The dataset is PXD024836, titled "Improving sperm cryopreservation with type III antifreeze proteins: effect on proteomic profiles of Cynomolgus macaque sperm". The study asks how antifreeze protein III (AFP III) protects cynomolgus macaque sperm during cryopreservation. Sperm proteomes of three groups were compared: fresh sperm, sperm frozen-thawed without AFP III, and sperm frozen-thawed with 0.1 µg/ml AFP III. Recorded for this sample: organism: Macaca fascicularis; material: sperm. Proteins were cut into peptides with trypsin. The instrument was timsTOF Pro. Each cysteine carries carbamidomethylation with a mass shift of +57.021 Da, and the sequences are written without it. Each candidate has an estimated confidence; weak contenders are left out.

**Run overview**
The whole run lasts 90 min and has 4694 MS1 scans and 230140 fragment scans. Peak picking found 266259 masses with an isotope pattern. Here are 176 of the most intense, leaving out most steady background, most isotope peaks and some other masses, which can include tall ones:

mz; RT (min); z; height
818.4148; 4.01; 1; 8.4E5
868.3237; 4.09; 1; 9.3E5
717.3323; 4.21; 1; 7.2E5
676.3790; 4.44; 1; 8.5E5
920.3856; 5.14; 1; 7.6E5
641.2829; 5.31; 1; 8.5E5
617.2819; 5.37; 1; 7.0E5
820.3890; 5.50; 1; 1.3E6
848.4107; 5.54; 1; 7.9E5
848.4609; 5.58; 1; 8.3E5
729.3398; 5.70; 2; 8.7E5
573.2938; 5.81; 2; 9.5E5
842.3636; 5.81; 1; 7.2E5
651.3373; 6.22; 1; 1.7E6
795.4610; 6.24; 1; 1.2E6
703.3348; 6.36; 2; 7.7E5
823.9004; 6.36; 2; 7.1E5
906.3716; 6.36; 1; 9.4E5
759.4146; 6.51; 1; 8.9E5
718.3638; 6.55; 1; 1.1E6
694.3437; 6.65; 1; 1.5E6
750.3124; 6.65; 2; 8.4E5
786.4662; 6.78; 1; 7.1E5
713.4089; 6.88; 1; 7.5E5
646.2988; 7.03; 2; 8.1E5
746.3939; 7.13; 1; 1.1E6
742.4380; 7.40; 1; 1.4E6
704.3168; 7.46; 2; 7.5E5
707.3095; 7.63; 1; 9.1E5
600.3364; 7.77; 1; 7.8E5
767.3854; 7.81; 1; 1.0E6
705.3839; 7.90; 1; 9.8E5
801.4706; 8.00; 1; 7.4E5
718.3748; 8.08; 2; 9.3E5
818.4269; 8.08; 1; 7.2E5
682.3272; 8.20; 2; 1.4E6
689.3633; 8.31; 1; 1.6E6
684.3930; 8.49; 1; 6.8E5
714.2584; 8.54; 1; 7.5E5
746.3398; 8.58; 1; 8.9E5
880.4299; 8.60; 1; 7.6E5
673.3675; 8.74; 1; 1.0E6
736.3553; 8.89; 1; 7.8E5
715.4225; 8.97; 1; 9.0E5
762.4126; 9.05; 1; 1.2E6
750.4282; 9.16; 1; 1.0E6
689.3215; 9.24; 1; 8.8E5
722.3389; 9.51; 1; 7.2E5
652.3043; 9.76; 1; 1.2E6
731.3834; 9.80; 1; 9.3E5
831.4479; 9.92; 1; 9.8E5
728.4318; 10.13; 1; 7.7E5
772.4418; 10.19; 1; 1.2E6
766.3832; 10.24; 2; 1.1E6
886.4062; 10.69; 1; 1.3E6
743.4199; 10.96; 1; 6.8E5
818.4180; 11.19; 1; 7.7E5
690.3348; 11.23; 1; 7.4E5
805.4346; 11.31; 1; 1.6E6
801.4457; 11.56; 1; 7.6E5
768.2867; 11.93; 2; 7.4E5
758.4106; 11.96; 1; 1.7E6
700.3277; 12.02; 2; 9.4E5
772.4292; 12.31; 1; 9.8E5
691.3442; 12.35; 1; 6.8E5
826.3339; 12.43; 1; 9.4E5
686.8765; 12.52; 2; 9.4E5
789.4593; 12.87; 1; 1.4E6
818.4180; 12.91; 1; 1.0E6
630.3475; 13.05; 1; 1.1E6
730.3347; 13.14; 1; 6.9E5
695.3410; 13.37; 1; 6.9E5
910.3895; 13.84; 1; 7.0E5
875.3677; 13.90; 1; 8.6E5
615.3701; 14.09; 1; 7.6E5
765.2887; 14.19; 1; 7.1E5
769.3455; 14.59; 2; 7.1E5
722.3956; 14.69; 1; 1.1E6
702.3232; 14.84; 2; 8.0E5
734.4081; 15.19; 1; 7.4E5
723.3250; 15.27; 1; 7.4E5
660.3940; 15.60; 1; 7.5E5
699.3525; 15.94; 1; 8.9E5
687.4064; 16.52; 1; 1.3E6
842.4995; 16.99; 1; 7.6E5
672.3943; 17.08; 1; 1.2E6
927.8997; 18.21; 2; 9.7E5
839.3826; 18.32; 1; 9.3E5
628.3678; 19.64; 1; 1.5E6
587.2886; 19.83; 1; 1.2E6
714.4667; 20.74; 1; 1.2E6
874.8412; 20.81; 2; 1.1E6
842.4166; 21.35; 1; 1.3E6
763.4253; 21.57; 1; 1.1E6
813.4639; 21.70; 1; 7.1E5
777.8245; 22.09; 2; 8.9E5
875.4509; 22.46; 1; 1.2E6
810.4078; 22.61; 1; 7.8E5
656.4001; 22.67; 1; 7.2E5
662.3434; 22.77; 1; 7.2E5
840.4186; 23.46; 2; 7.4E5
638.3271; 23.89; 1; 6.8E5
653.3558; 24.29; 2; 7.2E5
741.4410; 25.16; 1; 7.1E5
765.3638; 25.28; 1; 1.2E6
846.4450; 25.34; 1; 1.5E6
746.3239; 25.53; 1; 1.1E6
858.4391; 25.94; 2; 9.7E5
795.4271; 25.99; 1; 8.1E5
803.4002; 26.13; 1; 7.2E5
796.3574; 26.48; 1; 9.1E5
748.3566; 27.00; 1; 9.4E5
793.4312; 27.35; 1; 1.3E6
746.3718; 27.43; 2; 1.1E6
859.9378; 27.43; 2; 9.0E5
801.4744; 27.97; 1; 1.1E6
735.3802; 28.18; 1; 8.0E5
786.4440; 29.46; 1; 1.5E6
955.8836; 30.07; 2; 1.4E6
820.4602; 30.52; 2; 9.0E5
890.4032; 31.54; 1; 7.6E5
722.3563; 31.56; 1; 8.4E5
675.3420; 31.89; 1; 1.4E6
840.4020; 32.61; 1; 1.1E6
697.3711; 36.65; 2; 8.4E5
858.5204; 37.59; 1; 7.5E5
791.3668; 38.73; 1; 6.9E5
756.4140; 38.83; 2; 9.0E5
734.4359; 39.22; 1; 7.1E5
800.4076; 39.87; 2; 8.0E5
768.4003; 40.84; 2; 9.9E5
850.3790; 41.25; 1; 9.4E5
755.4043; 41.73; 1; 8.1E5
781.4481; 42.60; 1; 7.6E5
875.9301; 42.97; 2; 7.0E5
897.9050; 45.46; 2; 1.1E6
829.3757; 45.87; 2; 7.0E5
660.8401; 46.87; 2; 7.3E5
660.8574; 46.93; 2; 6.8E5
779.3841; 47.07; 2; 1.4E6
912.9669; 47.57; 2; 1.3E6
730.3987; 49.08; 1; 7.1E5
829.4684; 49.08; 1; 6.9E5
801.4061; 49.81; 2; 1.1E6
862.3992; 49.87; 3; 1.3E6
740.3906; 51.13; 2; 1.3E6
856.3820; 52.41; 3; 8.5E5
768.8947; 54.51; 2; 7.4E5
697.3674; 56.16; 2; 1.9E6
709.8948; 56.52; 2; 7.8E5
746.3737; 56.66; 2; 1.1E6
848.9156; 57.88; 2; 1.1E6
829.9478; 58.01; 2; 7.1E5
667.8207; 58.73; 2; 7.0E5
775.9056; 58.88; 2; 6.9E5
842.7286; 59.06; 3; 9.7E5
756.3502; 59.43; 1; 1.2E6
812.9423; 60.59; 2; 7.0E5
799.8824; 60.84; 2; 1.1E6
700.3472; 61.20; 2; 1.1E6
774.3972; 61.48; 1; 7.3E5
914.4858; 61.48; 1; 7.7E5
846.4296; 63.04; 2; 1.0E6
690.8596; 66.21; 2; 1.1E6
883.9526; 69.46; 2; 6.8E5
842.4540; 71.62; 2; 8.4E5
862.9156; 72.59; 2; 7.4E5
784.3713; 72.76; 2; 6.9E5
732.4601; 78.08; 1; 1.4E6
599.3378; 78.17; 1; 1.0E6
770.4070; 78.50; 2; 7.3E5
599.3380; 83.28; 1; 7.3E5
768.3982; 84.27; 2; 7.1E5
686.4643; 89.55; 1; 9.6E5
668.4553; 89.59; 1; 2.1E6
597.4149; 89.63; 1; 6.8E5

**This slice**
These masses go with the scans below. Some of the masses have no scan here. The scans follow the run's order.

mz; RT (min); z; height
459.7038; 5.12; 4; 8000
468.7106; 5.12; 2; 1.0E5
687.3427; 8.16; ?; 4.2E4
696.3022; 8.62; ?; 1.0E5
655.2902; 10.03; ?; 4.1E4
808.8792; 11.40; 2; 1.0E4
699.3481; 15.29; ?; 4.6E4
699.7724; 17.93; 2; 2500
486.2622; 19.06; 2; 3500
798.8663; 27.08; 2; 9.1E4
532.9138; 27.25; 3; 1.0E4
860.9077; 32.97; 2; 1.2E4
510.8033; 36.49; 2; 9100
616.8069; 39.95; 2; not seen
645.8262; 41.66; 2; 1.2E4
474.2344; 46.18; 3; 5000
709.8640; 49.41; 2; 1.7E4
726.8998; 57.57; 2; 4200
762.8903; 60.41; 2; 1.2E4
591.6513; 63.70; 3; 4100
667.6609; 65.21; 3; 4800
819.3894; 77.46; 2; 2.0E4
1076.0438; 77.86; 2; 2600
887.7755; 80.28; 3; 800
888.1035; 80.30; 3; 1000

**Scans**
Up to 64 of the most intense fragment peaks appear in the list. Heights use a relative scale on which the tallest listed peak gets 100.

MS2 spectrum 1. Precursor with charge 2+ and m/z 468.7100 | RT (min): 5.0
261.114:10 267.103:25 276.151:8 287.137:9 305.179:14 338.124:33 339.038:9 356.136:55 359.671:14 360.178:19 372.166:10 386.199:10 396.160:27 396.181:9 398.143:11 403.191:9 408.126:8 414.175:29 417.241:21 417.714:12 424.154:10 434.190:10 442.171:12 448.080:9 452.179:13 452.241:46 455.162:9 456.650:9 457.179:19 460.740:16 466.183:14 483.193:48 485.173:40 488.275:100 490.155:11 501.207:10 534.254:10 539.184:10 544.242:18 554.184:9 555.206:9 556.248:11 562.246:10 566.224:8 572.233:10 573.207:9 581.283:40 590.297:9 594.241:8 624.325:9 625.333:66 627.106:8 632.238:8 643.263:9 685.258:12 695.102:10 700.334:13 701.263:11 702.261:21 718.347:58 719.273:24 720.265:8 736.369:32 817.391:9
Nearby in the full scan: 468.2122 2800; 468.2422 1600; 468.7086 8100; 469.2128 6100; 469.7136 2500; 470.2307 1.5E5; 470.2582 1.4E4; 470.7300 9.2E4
Fragment assignments: 718.347 = y6, 356.136 = b3, 452.241 = y4, 581.283 = y5, 485.173 = b4, 338.124 = b3-H2O, 414.175 = internal-HEF, 396.160 = internal-HEF-H2O, 719.273 = b6, 457.179 = a4, 359.671 = y6 2+, 305.179 = y3, 700.334 = y6-H2O, 701.263 = b6-H2O, 398.143 = internal-MHE, 501.207 = internal-HEFS, 632.238 = b5
Best match: SMHEFSAK (99%)

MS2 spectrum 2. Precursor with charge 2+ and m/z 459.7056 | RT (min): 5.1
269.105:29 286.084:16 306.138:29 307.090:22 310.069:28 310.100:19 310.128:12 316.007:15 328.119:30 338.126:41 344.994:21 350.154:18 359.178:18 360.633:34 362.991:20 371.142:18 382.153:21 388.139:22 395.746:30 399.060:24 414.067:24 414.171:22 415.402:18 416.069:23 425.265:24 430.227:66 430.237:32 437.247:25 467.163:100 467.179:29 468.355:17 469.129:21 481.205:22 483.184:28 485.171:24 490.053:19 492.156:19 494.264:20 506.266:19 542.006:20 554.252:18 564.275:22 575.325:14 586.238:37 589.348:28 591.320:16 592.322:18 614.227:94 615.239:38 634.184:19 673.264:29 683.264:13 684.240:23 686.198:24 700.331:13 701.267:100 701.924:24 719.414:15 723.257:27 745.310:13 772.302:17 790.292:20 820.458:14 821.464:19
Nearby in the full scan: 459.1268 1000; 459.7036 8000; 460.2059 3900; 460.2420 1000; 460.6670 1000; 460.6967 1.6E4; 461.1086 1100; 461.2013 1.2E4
Fragment assignments: 467.163 = b4, 701.267 = b6, 614.227 = b5, 338.126 = b3, 586.238 = a5, 564.275 = y5-NH3, 414.171 = internal-HEF, 772.302 = b7, 683.264 = b6-H2O, 700.331 = y6-H2O, 310.128 = a3
Best match: S(-18.01)MHEFSAK (40%); SMHE(-18.01)FSAK (30%); anything else (30%)
Localization is not certain.

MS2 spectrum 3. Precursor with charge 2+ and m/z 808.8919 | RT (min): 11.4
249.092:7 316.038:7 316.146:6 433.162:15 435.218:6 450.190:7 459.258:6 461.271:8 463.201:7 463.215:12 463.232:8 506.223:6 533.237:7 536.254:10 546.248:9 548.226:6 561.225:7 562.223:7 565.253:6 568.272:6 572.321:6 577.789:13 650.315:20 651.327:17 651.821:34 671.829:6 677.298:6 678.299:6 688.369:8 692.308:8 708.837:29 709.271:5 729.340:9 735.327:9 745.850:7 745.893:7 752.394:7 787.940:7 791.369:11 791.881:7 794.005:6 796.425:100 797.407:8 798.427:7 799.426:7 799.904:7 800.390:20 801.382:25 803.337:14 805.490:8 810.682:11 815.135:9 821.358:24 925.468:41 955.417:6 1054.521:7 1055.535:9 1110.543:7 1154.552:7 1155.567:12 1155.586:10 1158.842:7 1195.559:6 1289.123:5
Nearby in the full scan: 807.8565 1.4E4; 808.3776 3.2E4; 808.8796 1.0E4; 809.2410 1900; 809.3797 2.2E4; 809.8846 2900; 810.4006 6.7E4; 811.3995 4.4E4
Fragment assignments: 796.425 = y7, 925.468 = y8, 708.837 = y12 2+, 821.358 = b7, 800.390 = precursor-NH3 2+, 651.327 = y11 2+, 803.337 = b7-H2O, 577.789 = y10 2+, 463.215 = b4, 546.248 = b5-H2O, 692.308 = b6, 461.271 = y4, 463.232 = y8 2+, 1154.552 = y10, 506.223 = internal-FTQE, 677.298 = b12-H2O 2+, 435.218 = a4, 316.146 = b3
Best match: LSDFTQEPTHQSVK (90%)

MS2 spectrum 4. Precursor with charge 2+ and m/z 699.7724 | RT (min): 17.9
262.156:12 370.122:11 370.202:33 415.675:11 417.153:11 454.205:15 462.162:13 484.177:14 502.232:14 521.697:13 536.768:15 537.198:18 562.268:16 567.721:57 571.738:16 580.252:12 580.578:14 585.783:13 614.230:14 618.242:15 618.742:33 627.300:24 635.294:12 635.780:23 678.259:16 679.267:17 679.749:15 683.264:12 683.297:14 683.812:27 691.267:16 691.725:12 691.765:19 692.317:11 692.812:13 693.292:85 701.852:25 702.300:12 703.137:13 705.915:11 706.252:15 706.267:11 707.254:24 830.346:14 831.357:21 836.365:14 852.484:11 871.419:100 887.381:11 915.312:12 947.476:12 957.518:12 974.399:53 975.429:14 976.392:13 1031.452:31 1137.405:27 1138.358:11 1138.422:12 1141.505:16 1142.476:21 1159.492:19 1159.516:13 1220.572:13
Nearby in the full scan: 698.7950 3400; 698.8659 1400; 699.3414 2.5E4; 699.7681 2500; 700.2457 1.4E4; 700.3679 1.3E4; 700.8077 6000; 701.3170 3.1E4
Fragment assignments: 693.292 = y6, 567.721 = y10 2+, 974.399 = y9, 1137.405 = b10, 691.765 = precursor-NH3 2+ M+1, 537.198 = y4, 691.267 = precursor-NH3 2+, 678.259 = a6, 618.242 = y11 2+, 830.346 = y7, 462.162 = internal-VCDS, 262.156 = y2, 887.381 = y8, 415.675 = y7 2+, 706.267 = b6
Best match: YTCSGHGVCDSR (99%)

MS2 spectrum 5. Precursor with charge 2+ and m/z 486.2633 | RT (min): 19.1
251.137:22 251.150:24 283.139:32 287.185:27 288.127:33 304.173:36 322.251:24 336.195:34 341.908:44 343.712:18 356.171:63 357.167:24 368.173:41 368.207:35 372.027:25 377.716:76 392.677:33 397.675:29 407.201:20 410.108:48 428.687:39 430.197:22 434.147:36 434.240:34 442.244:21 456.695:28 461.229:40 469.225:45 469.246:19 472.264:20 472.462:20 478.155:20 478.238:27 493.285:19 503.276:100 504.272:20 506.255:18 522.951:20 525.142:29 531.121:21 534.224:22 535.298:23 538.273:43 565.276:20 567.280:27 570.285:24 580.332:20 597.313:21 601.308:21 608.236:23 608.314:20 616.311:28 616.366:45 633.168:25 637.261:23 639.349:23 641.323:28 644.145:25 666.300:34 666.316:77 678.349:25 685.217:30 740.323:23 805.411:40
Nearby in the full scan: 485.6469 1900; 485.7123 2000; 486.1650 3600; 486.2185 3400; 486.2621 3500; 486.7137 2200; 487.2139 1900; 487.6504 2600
Fragment assignments: 503.276 = y5, 356.171 = b3, 616.366 = y6, 368.207 = y7-H2O 2+, 597.313 = b6
Best match: FAHLAGLDK (30%); anything else (70%)

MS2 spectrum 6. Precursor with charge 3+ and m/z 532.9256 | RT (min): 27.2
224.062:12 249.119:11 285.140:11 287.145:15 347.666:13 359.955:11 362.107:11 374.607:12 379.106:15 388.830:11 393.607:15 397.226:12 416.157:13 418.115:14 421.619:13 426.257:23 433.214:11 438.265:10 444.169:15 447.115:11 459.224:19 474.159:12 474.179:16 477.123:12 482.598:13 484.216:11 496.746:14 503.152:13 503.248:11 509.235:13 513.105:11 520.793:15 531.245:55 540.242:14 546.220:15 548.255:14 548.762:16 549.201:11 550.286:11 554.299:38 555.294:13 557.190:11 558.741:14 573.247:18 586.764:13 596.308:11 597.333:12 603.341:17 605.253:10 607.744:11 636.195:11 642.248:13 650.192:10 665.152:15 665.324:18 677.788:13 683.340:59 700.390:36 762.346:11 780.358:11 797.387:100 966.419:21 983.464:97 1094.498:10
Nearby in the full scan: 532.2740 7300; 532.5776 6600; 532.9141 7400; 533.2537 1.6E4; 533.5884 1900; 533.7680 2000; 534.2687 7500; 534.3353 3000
Fragment assignments: 797.387 = y6, 983.464 = y7, 683.340 = y5, 554.299 = y4, 665.324 = y5-H2O, 509.235 = internal-EEHL, 780.358 = y6-NH3, 596.308 = b6-H2O, 1094.498 = y8-NH3
Best match: LLDGSQWNEEHLR (90%)

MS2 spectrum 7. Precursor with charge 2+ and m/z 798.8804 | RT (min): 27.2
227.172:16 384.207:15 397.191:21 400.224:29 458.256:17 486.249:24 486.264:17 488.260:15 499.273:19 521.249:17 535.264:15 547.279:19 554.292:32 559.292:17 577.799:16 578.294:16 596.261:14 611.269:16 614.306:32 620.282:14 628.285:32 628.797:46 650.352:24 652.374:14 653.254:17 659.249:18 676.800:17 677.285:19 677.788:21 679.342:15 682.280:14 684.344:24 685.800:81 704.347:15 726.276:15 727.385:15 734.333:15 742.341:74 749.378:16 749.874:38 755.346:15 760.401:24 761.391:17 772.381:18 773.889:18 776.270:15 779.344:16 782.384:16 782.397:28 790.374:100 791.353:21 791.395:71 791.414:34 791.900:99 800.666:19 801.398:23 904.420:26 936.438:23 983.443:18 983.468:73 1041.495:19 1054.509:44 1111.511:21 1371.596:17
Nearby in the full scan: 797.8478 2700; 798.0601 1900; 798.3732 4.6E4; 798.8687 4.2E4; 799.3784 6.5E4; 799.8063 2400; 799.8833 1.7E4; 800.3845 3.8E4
Fragment assignments: 790.374 = precursor-NH3 2+, 685.800 = y11 2+, 742.341 = y12 2+, 628.285 = y10 2+, 554.292 = y4, 614.306 = b6, 486.249 = b5, 677.788 = y11-NH3 2+ M+1, 1111.511 = y8, 677.285 = y11-NH3 2+, 676.800 = y11-H2O 2+, 458.256 = a5, 227.172 = b2
Best match: LLDGSQWNEEHLR (90%)

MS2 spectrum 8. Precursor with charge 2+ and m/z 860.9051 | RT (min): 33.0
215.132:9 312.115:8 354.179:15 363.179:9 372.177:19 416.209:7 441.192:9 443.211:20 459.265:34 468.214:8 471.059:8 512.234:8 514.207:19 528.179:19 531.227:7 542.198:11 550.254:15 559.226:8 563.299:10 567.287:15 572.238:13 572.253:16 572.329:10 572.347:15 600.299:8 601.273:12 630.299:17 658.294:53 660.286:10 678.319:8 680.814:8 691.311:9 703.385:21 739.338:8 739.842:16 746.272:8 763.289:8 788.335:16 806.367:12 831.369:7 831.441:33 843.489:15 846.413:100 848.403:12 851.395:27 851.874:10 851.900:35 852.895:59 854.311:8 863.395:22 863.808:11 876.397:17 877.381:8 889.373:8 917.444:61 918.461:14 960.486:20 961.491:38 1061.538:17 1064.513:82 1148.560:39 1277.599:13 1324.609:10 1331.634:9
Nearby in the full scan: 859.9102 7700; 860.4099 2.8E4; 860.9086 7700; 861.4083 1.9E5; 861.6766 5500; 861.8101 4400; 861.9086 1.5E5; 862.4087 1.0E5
Fragment assignments: 1148.560 = y10, 961.491 = y8 M+1, 851.900 = precursor-NH3 2+, 459.265 = y4, 831.441 = y7, 851.395 = precursor-H2O 2+, 703.385 = y6, 443.211 = b4, 960.486 = y8, 372.177 = b3, 1061.538 = y9, 630.299 = y11-H2O 2+, 572.253 = b5, 739.842 = y13 2+ M+1, 572.347 = y5, 1277.599 = y11, 1331.634 = y12-NH3, 739.338 = y13 2+, 889.373 = b8
Best match: LEEAESTEQMINVAR with an M+1 precursor (99%)

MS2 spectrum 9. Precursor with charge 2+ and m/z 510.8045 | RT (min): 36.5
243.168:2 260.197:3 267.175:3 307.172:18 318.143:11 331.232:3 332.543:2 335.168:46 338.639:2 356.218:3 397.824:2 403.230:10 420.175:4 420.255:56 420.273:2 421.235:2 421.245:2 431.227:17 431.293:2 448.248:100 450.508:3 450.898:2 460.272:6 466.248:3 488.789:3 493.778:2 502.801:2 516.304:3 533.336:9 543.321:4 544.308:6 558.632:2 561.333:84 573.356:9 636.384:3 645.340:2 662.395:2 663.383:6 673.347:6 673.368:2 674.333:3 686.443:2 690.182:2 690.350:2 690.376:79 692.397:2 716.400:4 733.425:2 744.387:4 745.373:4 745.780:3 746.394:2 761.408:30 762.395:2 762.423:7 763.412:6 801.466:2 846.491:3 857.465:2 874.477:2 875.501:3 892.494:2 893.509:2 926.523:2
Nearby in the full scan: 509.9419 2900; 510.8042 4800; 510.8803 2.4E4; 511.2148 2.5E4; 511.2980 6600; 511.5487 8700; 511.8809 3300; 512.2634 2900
Fragment assignments: no assignments
Best match: not identified

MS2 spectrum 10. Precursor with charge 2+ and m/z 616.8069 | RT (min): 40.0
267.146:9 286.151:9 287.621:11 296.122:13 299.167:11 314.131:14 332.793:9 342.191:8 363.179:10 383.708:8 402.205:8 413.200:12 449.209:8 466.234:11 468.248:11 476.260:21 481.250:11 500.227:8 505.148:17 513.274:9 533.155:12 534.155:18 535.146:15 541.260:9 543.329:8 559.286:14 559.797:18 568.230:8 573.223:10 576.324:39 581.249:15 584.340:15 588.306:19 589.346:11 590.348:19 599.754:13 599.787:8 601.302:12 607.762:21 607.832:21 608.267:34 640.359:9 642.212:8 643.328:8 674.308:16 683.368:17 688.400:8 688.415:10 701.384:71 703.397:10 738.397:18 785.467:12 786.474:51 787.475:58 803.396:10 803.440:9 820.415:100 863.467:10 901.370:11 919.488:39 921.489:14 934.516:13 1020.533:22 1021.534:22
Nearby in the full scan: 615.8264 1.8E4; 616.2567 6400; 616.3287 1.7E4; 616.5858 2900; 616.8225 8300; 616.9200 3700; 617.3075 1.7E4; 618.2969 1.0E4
Fragment assignments: 820.415 = y7, 919.488 = y8, 1021.534 = y9 M+1, 1020.533 = y9, 476.260 = y4, 314.131 = b3, 559.286 = y10 2+, 296.122 = b3-H2O, 413.200 = b4, 589.346 = y5, 363.179 = y3, 573.223 = b5, 803.396 = y7-NH3, 402.205 = y7-NH3 2+
Best match: DPTVCALLTDK (99%)

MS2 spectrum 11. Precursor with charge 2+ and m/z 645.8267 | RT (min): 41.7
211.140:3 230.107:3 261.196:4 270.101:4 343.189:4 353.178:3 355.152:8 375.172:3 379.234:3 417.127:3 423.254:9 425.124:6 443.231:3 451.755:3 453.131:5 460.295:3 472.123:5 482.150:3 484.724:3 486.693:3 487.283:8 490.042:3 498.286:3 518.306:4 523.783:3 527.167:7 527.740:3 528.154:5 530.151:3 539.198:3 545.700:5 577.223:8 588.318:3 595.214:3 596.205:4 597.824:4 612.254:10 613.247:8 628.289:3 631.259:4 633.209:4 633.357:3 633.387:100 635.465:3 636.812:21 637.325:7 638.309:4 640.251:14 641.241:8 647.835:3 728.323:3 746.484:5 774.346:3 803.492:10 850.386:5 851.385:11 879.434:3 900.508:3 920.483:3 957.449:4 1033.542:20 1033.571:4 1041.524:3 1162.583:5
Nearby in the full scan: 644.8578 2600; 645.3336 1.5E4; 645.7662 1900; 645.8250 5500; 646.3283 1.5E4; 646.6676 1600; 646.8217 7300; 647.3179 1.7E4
Fragment assignments: 633.387 = y5, 636.812 = precursor-H2O 2+, 1033.542 = y9, 640.251 = b6-H2O, 803.492 = y7, 423.254 = y3, 487.283 = internal-IPLY, 527.167 = b5-H2O, 850.386 = b8-H2O, 528.154 = b5-NH3, 1162.583 = y10, 211.140 = internal-IP, 230.107 = a2, 900.508 = y8-H2O
Best match: QEDDGIPLYLK (99%)

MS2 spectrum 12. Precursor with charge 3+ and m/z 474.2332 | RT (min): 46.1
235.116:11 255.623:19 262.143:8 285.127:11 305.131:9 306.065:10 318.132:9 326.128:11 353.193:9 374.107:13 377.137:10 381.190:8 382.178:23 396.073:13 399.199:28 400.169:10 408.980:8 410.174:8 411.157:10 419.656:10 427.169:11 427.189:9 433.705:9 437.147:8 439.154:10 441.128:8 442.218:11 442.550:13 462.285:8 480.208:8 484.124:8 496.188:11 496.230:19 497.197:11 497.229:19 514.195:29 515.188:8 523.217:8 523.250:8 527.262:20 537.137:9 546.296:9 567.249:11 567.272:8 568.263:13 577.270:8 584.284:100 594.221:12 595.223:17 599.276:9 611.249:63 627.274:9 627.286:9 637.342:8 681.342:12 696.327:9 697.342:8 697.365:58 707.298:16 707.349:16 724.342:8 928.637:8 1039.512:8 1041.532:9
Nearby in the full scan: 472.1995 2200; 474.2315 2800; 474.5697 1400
Fragment assignments: 584.284 = y5, 611.249 = b5, 697.365 = y6, 514.195 = internal-HFND, 382.178 = y3-NH3, 527.262 = y4, 255.623 = y4-NH3 2+, 594.221 = b5-NH3, 235.116 = b2, 1039.512 = y9, 410.174 = internal-GQHS
Best match: PHFNDILGQHSR (99%)

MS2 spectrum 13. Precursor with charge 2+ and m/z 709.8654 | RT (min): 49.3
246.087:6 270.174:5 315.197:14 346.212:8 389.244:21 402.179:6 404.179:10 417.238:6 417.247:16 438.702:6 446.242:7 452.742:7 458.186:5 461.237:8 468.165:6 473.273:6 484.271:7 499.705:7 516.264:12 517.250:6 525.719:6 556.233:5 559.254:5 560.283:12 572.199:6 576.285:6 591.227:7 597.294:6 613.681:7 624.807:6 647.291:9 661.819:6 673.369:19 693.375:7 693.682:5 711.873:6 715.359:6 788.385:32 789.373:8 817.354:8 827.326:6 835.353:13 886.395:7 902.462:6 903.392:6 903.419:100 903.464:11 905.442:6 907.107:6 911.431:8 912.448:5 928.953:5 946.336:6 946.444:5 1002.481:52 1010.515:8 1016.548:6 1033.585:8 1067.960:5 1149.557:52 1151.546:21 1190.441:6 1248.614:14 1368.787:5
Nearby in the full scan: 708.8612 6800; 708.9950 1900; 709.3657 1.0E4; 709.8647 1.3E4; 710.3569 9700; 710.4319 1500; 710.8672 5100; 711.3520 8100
Fragment assignments: 903.419 = y8, 1002.481 = y9, 1149.557 = y10, 788.385 = y7, 673.369 = y6, 417.247 = b4, 315.197 = y3, 1248.614 = y11, 560.283 = y5, 346.212 = internal-VVF, 461.237 = internal-VFVD, 886.395 = y8-NH3, 446.242 = y4, 246.087 = internal-NM, 624.807 = y11 2+, 458.186 = internal-DDLN
Best match: AVVFVDDLNMPAK (99%)

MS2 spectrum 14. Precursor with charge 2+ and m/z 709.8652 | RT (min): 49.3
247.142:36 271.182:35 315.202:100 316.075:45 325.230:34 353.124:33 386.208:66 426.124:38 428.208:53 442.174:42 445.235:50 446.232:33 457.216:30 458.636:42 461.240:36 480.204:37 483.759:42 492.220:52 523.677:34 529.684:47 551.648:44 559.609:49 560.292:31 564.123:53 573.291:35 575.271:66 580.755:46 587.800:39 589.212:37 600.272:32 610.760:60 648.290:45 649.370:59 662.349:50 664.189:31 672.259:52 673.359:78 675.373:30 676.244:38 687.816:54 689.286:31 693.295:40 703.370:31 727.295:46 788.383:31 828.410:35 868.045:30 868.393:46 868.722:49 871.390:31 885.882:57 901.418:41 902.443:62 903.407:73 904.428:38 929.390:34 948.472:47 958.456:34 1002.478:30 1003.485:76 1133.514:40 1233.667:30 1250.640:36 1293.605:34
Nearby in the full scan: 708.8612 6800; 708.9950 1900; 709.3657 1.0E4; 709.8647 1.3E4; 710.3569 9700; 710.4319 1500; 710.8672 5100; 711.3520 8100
The same precursor as scan 13 and at about the same time. Shared peaks include that scan's y3, y4, y6, y7, y8 and y9.
Fragment assignments: 315.202 = y3, 673.359 = y6, 903.407 = y8, 575.271 = y10 2+, 446.232 = y4, 788.383 = y7, 1002.478 = y9
Best match: AVVFVDDLNMPAK (90%)

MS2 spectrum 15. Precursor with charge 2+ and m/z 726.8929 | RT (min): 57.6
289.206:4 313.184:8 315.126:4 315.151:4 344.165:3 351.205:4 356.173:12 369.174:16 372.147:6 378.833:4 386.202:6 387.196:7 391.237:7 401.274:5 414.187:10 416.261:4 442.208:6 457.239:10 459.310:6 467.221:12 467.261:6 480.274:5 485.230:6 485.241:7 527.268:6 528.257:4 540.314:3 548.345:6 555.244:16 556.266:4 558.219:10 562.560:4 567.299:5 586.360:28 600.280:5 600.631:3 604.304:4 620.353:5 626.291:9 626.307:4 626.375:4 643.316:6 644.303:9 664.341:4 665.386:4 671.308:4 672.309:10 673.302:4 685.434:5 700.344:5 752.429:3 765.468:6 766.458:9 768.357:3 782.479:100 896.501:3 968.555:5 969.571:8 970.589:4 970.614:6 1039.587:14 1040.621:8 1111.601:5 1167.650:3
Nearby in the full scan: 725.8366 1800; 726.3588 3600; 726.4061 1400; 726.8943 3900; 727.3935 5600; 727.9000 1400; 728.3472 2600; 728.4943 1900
Fragment assignments: 782.479 = y7, 586.360 = y5, 1039.587 = y9, 467.221 = b6-H2O, 643.316 = a7, 485.230 = b6, 968.555 = y8, 685.434 = y6, 315.126 = internal-DGAA, 671.308 = b7, 1167.650 = y11, 768.357 = b8
Best match: LGDGAAWPVQGLIR (90%)

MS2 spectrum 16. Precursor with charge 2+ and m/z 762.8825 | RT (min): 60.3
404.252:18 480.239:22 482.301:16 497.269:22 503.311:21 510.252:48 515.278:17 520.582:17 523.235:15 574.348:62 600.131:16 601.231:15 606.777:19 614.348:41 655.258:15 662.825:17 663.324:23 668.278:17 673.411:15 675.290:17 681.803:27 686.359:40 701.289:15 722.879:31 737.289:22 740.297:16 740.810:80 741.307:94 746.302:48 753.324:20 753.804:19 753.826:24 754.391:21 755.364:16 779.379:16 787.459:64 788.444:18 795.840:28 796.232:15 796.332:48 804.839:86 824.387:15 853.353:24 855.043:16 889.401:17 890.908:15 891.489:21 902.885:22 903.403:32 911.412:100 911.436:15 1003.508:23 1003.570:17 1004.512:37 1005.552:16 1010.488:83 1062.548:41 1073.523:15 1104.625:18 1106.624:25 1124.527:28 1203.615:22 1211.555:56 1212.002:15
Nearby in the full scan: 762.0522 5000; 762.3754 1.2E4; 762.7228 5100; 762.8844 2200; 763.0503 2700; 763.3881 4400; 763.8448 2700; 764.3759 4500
Fragment assignments: 911.412 = y7, 1010.488 = y8, 1211.555 = y10, 510.252 = y4, 614.348 = b6, 1124.527 = y9, 663.324 = y11 2+ M+1, 497.269 = b5-H2O, 662.825 = y11 2+, 515.278 = b5, 824.387 = y6
Best match: SLLSNVSQWDTFK (99%)

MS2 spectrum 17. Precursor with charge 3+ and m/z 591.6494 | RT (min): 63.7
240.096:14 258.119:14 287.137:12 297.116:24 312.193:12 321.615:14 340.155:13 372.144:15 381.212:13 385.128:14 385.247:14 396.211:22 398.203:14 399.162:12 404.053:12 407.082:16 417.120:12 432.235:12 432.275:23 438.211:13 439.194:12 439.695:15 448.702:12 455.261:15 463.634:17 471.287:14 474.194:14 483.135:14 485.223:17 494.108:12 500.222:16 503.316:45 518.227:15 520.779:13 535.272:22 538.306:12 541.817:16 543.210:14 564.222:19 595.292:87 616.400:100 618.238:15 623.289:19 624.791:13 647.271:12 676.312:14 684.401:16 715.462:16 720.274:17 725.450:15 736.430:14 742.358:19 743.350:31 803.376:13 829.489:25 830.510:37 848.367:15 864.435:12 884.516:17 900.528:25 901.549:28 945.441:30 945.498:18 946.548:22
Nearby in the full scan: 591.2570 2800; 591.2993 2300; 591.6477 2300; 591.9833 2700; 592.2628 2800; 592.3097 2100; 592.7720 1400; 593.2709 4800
Fragment assignments: 616.400 = y6, 503.316 = y5, 432.275 = y4, 541.817 = y11-NH3 2+, 715.462 = y7
Best match: ISVMGGEQAANVLATIAK (60%); anything else (40%)

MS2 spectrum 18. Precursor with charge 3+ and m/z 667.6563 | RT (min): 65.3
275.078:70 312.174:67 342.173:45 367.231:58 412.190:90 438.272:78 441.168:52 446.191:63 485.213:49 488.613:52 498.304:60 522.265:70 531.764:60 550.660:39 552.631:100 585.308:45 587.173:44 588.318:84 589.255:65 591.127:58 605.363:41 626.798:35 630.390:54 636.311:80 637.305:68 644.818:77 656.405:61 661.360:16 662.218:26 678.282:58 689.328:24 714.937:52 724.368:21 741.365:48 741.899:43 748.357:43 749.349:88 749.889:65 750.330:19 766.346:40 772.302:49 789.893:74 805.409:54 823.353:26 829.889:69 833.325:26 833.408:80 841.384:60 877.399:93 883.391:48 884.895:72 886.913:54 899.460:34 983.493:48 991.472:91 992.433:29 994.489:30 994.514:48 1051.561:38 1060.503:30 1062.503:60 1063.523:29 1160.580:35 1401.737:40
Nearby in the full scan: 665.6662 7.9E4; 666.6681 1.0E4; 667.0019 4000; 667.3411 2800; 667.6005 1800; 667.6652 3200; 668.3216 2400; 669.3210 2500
Fragment assignments: 877.399 = y6, 588.318 = y4, 636.311 = y10-NH3 2+, 438.272 = internal-PLQV, 644.818 = y10 2+, 522.265 = y8-H2O 2+, 829.889 = y13 2+, 312.174 = y2, 749.889 = y12 2+, 841.384 = b7, 886.913 = y14 2+, 485.213 = internal-NCPL, 741.365 = y12-NH3 2+, 748.357 = y5, 1401.737 = y11, 1160.580 = y9
Best match: EVNCPLQVALECLYHR (99%)

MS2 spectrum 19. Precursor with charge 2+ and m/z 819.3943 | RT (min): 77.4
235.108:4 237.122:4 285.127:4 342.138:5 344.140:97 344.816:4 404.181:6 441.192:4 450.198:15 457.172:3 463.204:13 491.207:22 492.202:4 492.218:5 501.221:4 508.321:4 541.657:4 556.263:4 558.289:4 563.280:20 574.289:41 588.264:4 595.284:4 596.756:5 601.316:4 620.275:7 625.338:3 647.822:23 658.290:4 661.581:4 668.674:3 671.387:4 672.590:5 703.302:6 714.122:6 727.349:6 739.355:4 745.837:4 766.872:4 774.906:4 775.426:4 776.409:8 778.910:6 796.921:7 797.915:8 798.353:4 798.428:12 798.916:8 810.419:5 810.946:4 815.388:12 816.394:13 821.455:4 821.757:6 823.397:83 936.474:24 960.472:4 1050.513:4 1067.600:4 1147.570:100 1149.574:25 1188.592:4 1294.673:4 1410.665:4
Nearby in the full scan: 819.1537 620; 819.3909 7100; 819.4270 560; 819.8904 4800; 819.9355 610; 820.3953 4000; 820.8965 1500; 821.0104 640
Fragment assignments: no assignments
Best match: unidentified

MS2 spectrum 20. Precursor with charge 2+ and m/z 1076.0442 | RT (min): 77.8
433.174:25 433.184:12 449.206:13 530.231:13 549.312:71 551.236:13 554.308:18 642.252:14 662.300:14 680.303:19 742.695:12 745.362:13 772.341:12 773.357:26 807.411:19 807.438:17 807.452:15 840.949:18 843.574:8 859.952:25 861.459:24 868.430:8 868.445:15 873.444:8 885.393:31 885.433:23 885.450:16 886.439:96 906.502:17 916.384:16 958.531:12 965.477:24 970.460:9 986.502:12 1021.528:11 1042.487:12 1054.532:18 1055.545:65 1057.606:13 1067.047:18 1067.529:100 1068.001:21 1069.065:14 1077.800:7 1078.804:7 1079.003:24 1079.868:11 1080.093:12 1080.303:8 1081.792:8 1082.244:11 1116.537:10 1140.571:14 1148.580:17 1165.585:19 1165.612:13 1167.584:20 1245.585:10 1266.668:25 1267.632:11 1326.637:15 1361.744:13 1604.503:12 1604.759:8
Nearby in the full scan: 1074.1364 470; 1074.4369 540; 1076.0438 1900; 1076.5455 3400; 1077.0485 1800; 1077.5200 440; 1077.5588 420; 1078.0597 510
Fragment assignments: 1067.529 = precursor-NH3 2+, 549.312 = y5, 1266.668 = y11, 859.952 = y15 2+, 965.477 = y18-NH3 2+, 1067.047 = precursor-H2O 2+, 906.502 = y8, 1148.580 = y10-NH3, 885.450 = b9, 807.452 = y7, 1326.637 = b13-H2O, 642.252 = b7-NH3, 530.231 = b6, 1165.612 = y10, 1361.744 = y12-H2O, 986.502 = b10, 433.184 = b5, 1245.585 = b12, 868.430 = b9-NH3
Best match: FGGGNPELLTQMVSK(+43.01)GFLGR (40%); anything else (60%)

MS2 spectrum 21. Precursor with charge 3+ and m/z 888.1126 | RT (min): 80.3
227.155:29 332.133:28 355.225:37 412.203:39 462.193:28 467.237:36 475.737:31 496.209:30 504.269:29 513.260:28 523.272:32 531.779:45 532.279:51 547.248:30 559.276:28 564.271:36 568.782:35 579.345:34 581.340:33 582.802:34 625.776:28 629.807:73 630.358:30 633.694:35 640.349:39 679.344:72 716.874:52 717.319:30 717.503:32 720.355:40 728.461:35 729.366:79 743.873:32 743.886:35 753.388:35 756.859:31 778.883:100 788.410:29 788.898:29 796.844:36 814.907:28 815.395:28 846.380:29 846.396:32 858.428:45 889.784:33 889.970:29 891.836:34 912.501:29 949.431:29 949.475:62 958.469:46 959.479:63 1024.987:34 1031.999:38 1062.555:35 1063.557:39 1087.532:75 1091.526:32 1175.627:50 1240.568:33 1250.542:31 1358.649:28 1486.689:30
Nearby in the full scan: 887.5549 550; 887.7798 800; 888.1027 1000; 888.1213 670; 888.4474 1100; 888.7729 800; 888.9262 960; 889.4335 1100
Fragment assignments: 729.366 = y6, 1087.532 = y9, 959.479 = y8 M+1, 949.475 = b8, 1175.627 = b10, 958.469 = y8, 1063.557 = b9 M+1, 1062.555 = b9, 1486.689 = y13, 1358.649 = y12, 559.276 = b5
Best match: QPVSFYQVLLQEAAETQENELPK with an M+1 precursor (75%); anything else (25%)

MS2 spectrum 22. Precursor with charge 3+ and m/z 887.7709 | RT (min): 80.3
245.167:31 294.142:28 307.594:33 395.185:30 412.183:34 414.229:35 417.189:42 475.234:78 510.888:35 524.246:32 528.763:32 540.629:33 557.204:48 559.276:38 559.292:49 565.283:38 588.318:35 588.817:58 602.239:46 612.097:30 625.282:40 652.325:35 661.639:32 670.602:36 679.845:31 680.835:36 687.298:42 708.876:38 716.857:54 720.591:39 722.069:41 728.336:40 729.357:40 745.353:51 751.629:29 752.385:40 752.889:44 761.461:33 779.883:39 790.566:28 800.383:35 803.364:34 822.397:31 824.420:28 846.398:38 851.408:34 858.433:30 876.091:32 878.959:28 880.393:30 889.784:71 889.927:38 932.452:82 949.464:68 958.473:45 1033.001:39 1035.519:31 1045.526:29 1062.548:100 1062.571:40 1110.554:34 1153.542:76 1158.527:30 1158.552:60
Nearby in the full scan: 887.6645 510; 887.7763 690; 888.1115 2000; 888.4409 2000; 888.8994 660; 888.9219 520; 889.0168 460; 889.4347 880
Fragment assignments: 932.452 = b8-NH3, 949.464 = b8, 1158.552 = y10, 559.292 = b5, 958.473 = y8, 729.357 = y6, 1062.571 = b9, 800.383 = y14 2+, 395.185 = b4-NH3, 1045.526 = b9-NH3
Best match: QPVSFYQVLLQEAAETQENELPK (60%); anything else (40%)

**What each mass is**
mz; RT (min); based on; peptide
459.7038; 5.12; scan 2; S(-18.01)MHEFSAK (only a guess)
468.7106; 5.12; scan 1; SMHEFSAK
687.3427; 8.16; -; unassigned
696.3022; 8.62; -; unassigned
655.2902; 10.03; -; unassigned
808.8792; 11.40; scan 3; LSDFTQEPTHQSVK
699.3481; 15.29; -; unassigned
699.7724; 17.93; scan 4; YTCSGHGVCDSR
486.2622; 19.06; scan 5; FAHLAGLDK (only a guess)
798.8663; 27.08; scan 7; LLDGSQWNEEHLR
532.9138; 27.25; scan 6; LLDGSQWNEEHLR
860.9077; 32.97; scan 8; LEEAESTEQMINVAR with an M+1 precursor
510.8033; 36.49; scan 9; unassigned
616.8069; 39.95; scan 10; DPTVCALLTDK
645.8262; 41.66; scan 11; QEDDGIPLYLK
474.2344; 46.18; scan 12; PHFNDILGQHSR
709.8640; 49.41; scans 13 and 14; AVVFVDDLNMPAK
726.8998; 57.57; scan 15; LGDGAAWPVQGLIR
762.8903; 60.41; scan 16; SLLSNVSQWDTFK
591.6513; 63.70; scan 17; ISVMGGEQAANVLATIAK (uncertain)
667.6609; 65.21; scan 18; EVNCPLQVALECLYHR
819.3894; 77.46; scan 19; unassigned
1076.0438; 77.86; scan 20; FGGGNPELLTQMVSK(+43.01)GFLGR (only a guess)
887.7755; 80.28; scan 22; QPVSFYQVLLQEAAETQENELPK (uncertain)
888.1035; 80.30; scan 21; QPVSFYQVLLQEAAETQENELPK with an M+1 precursor (uncertain)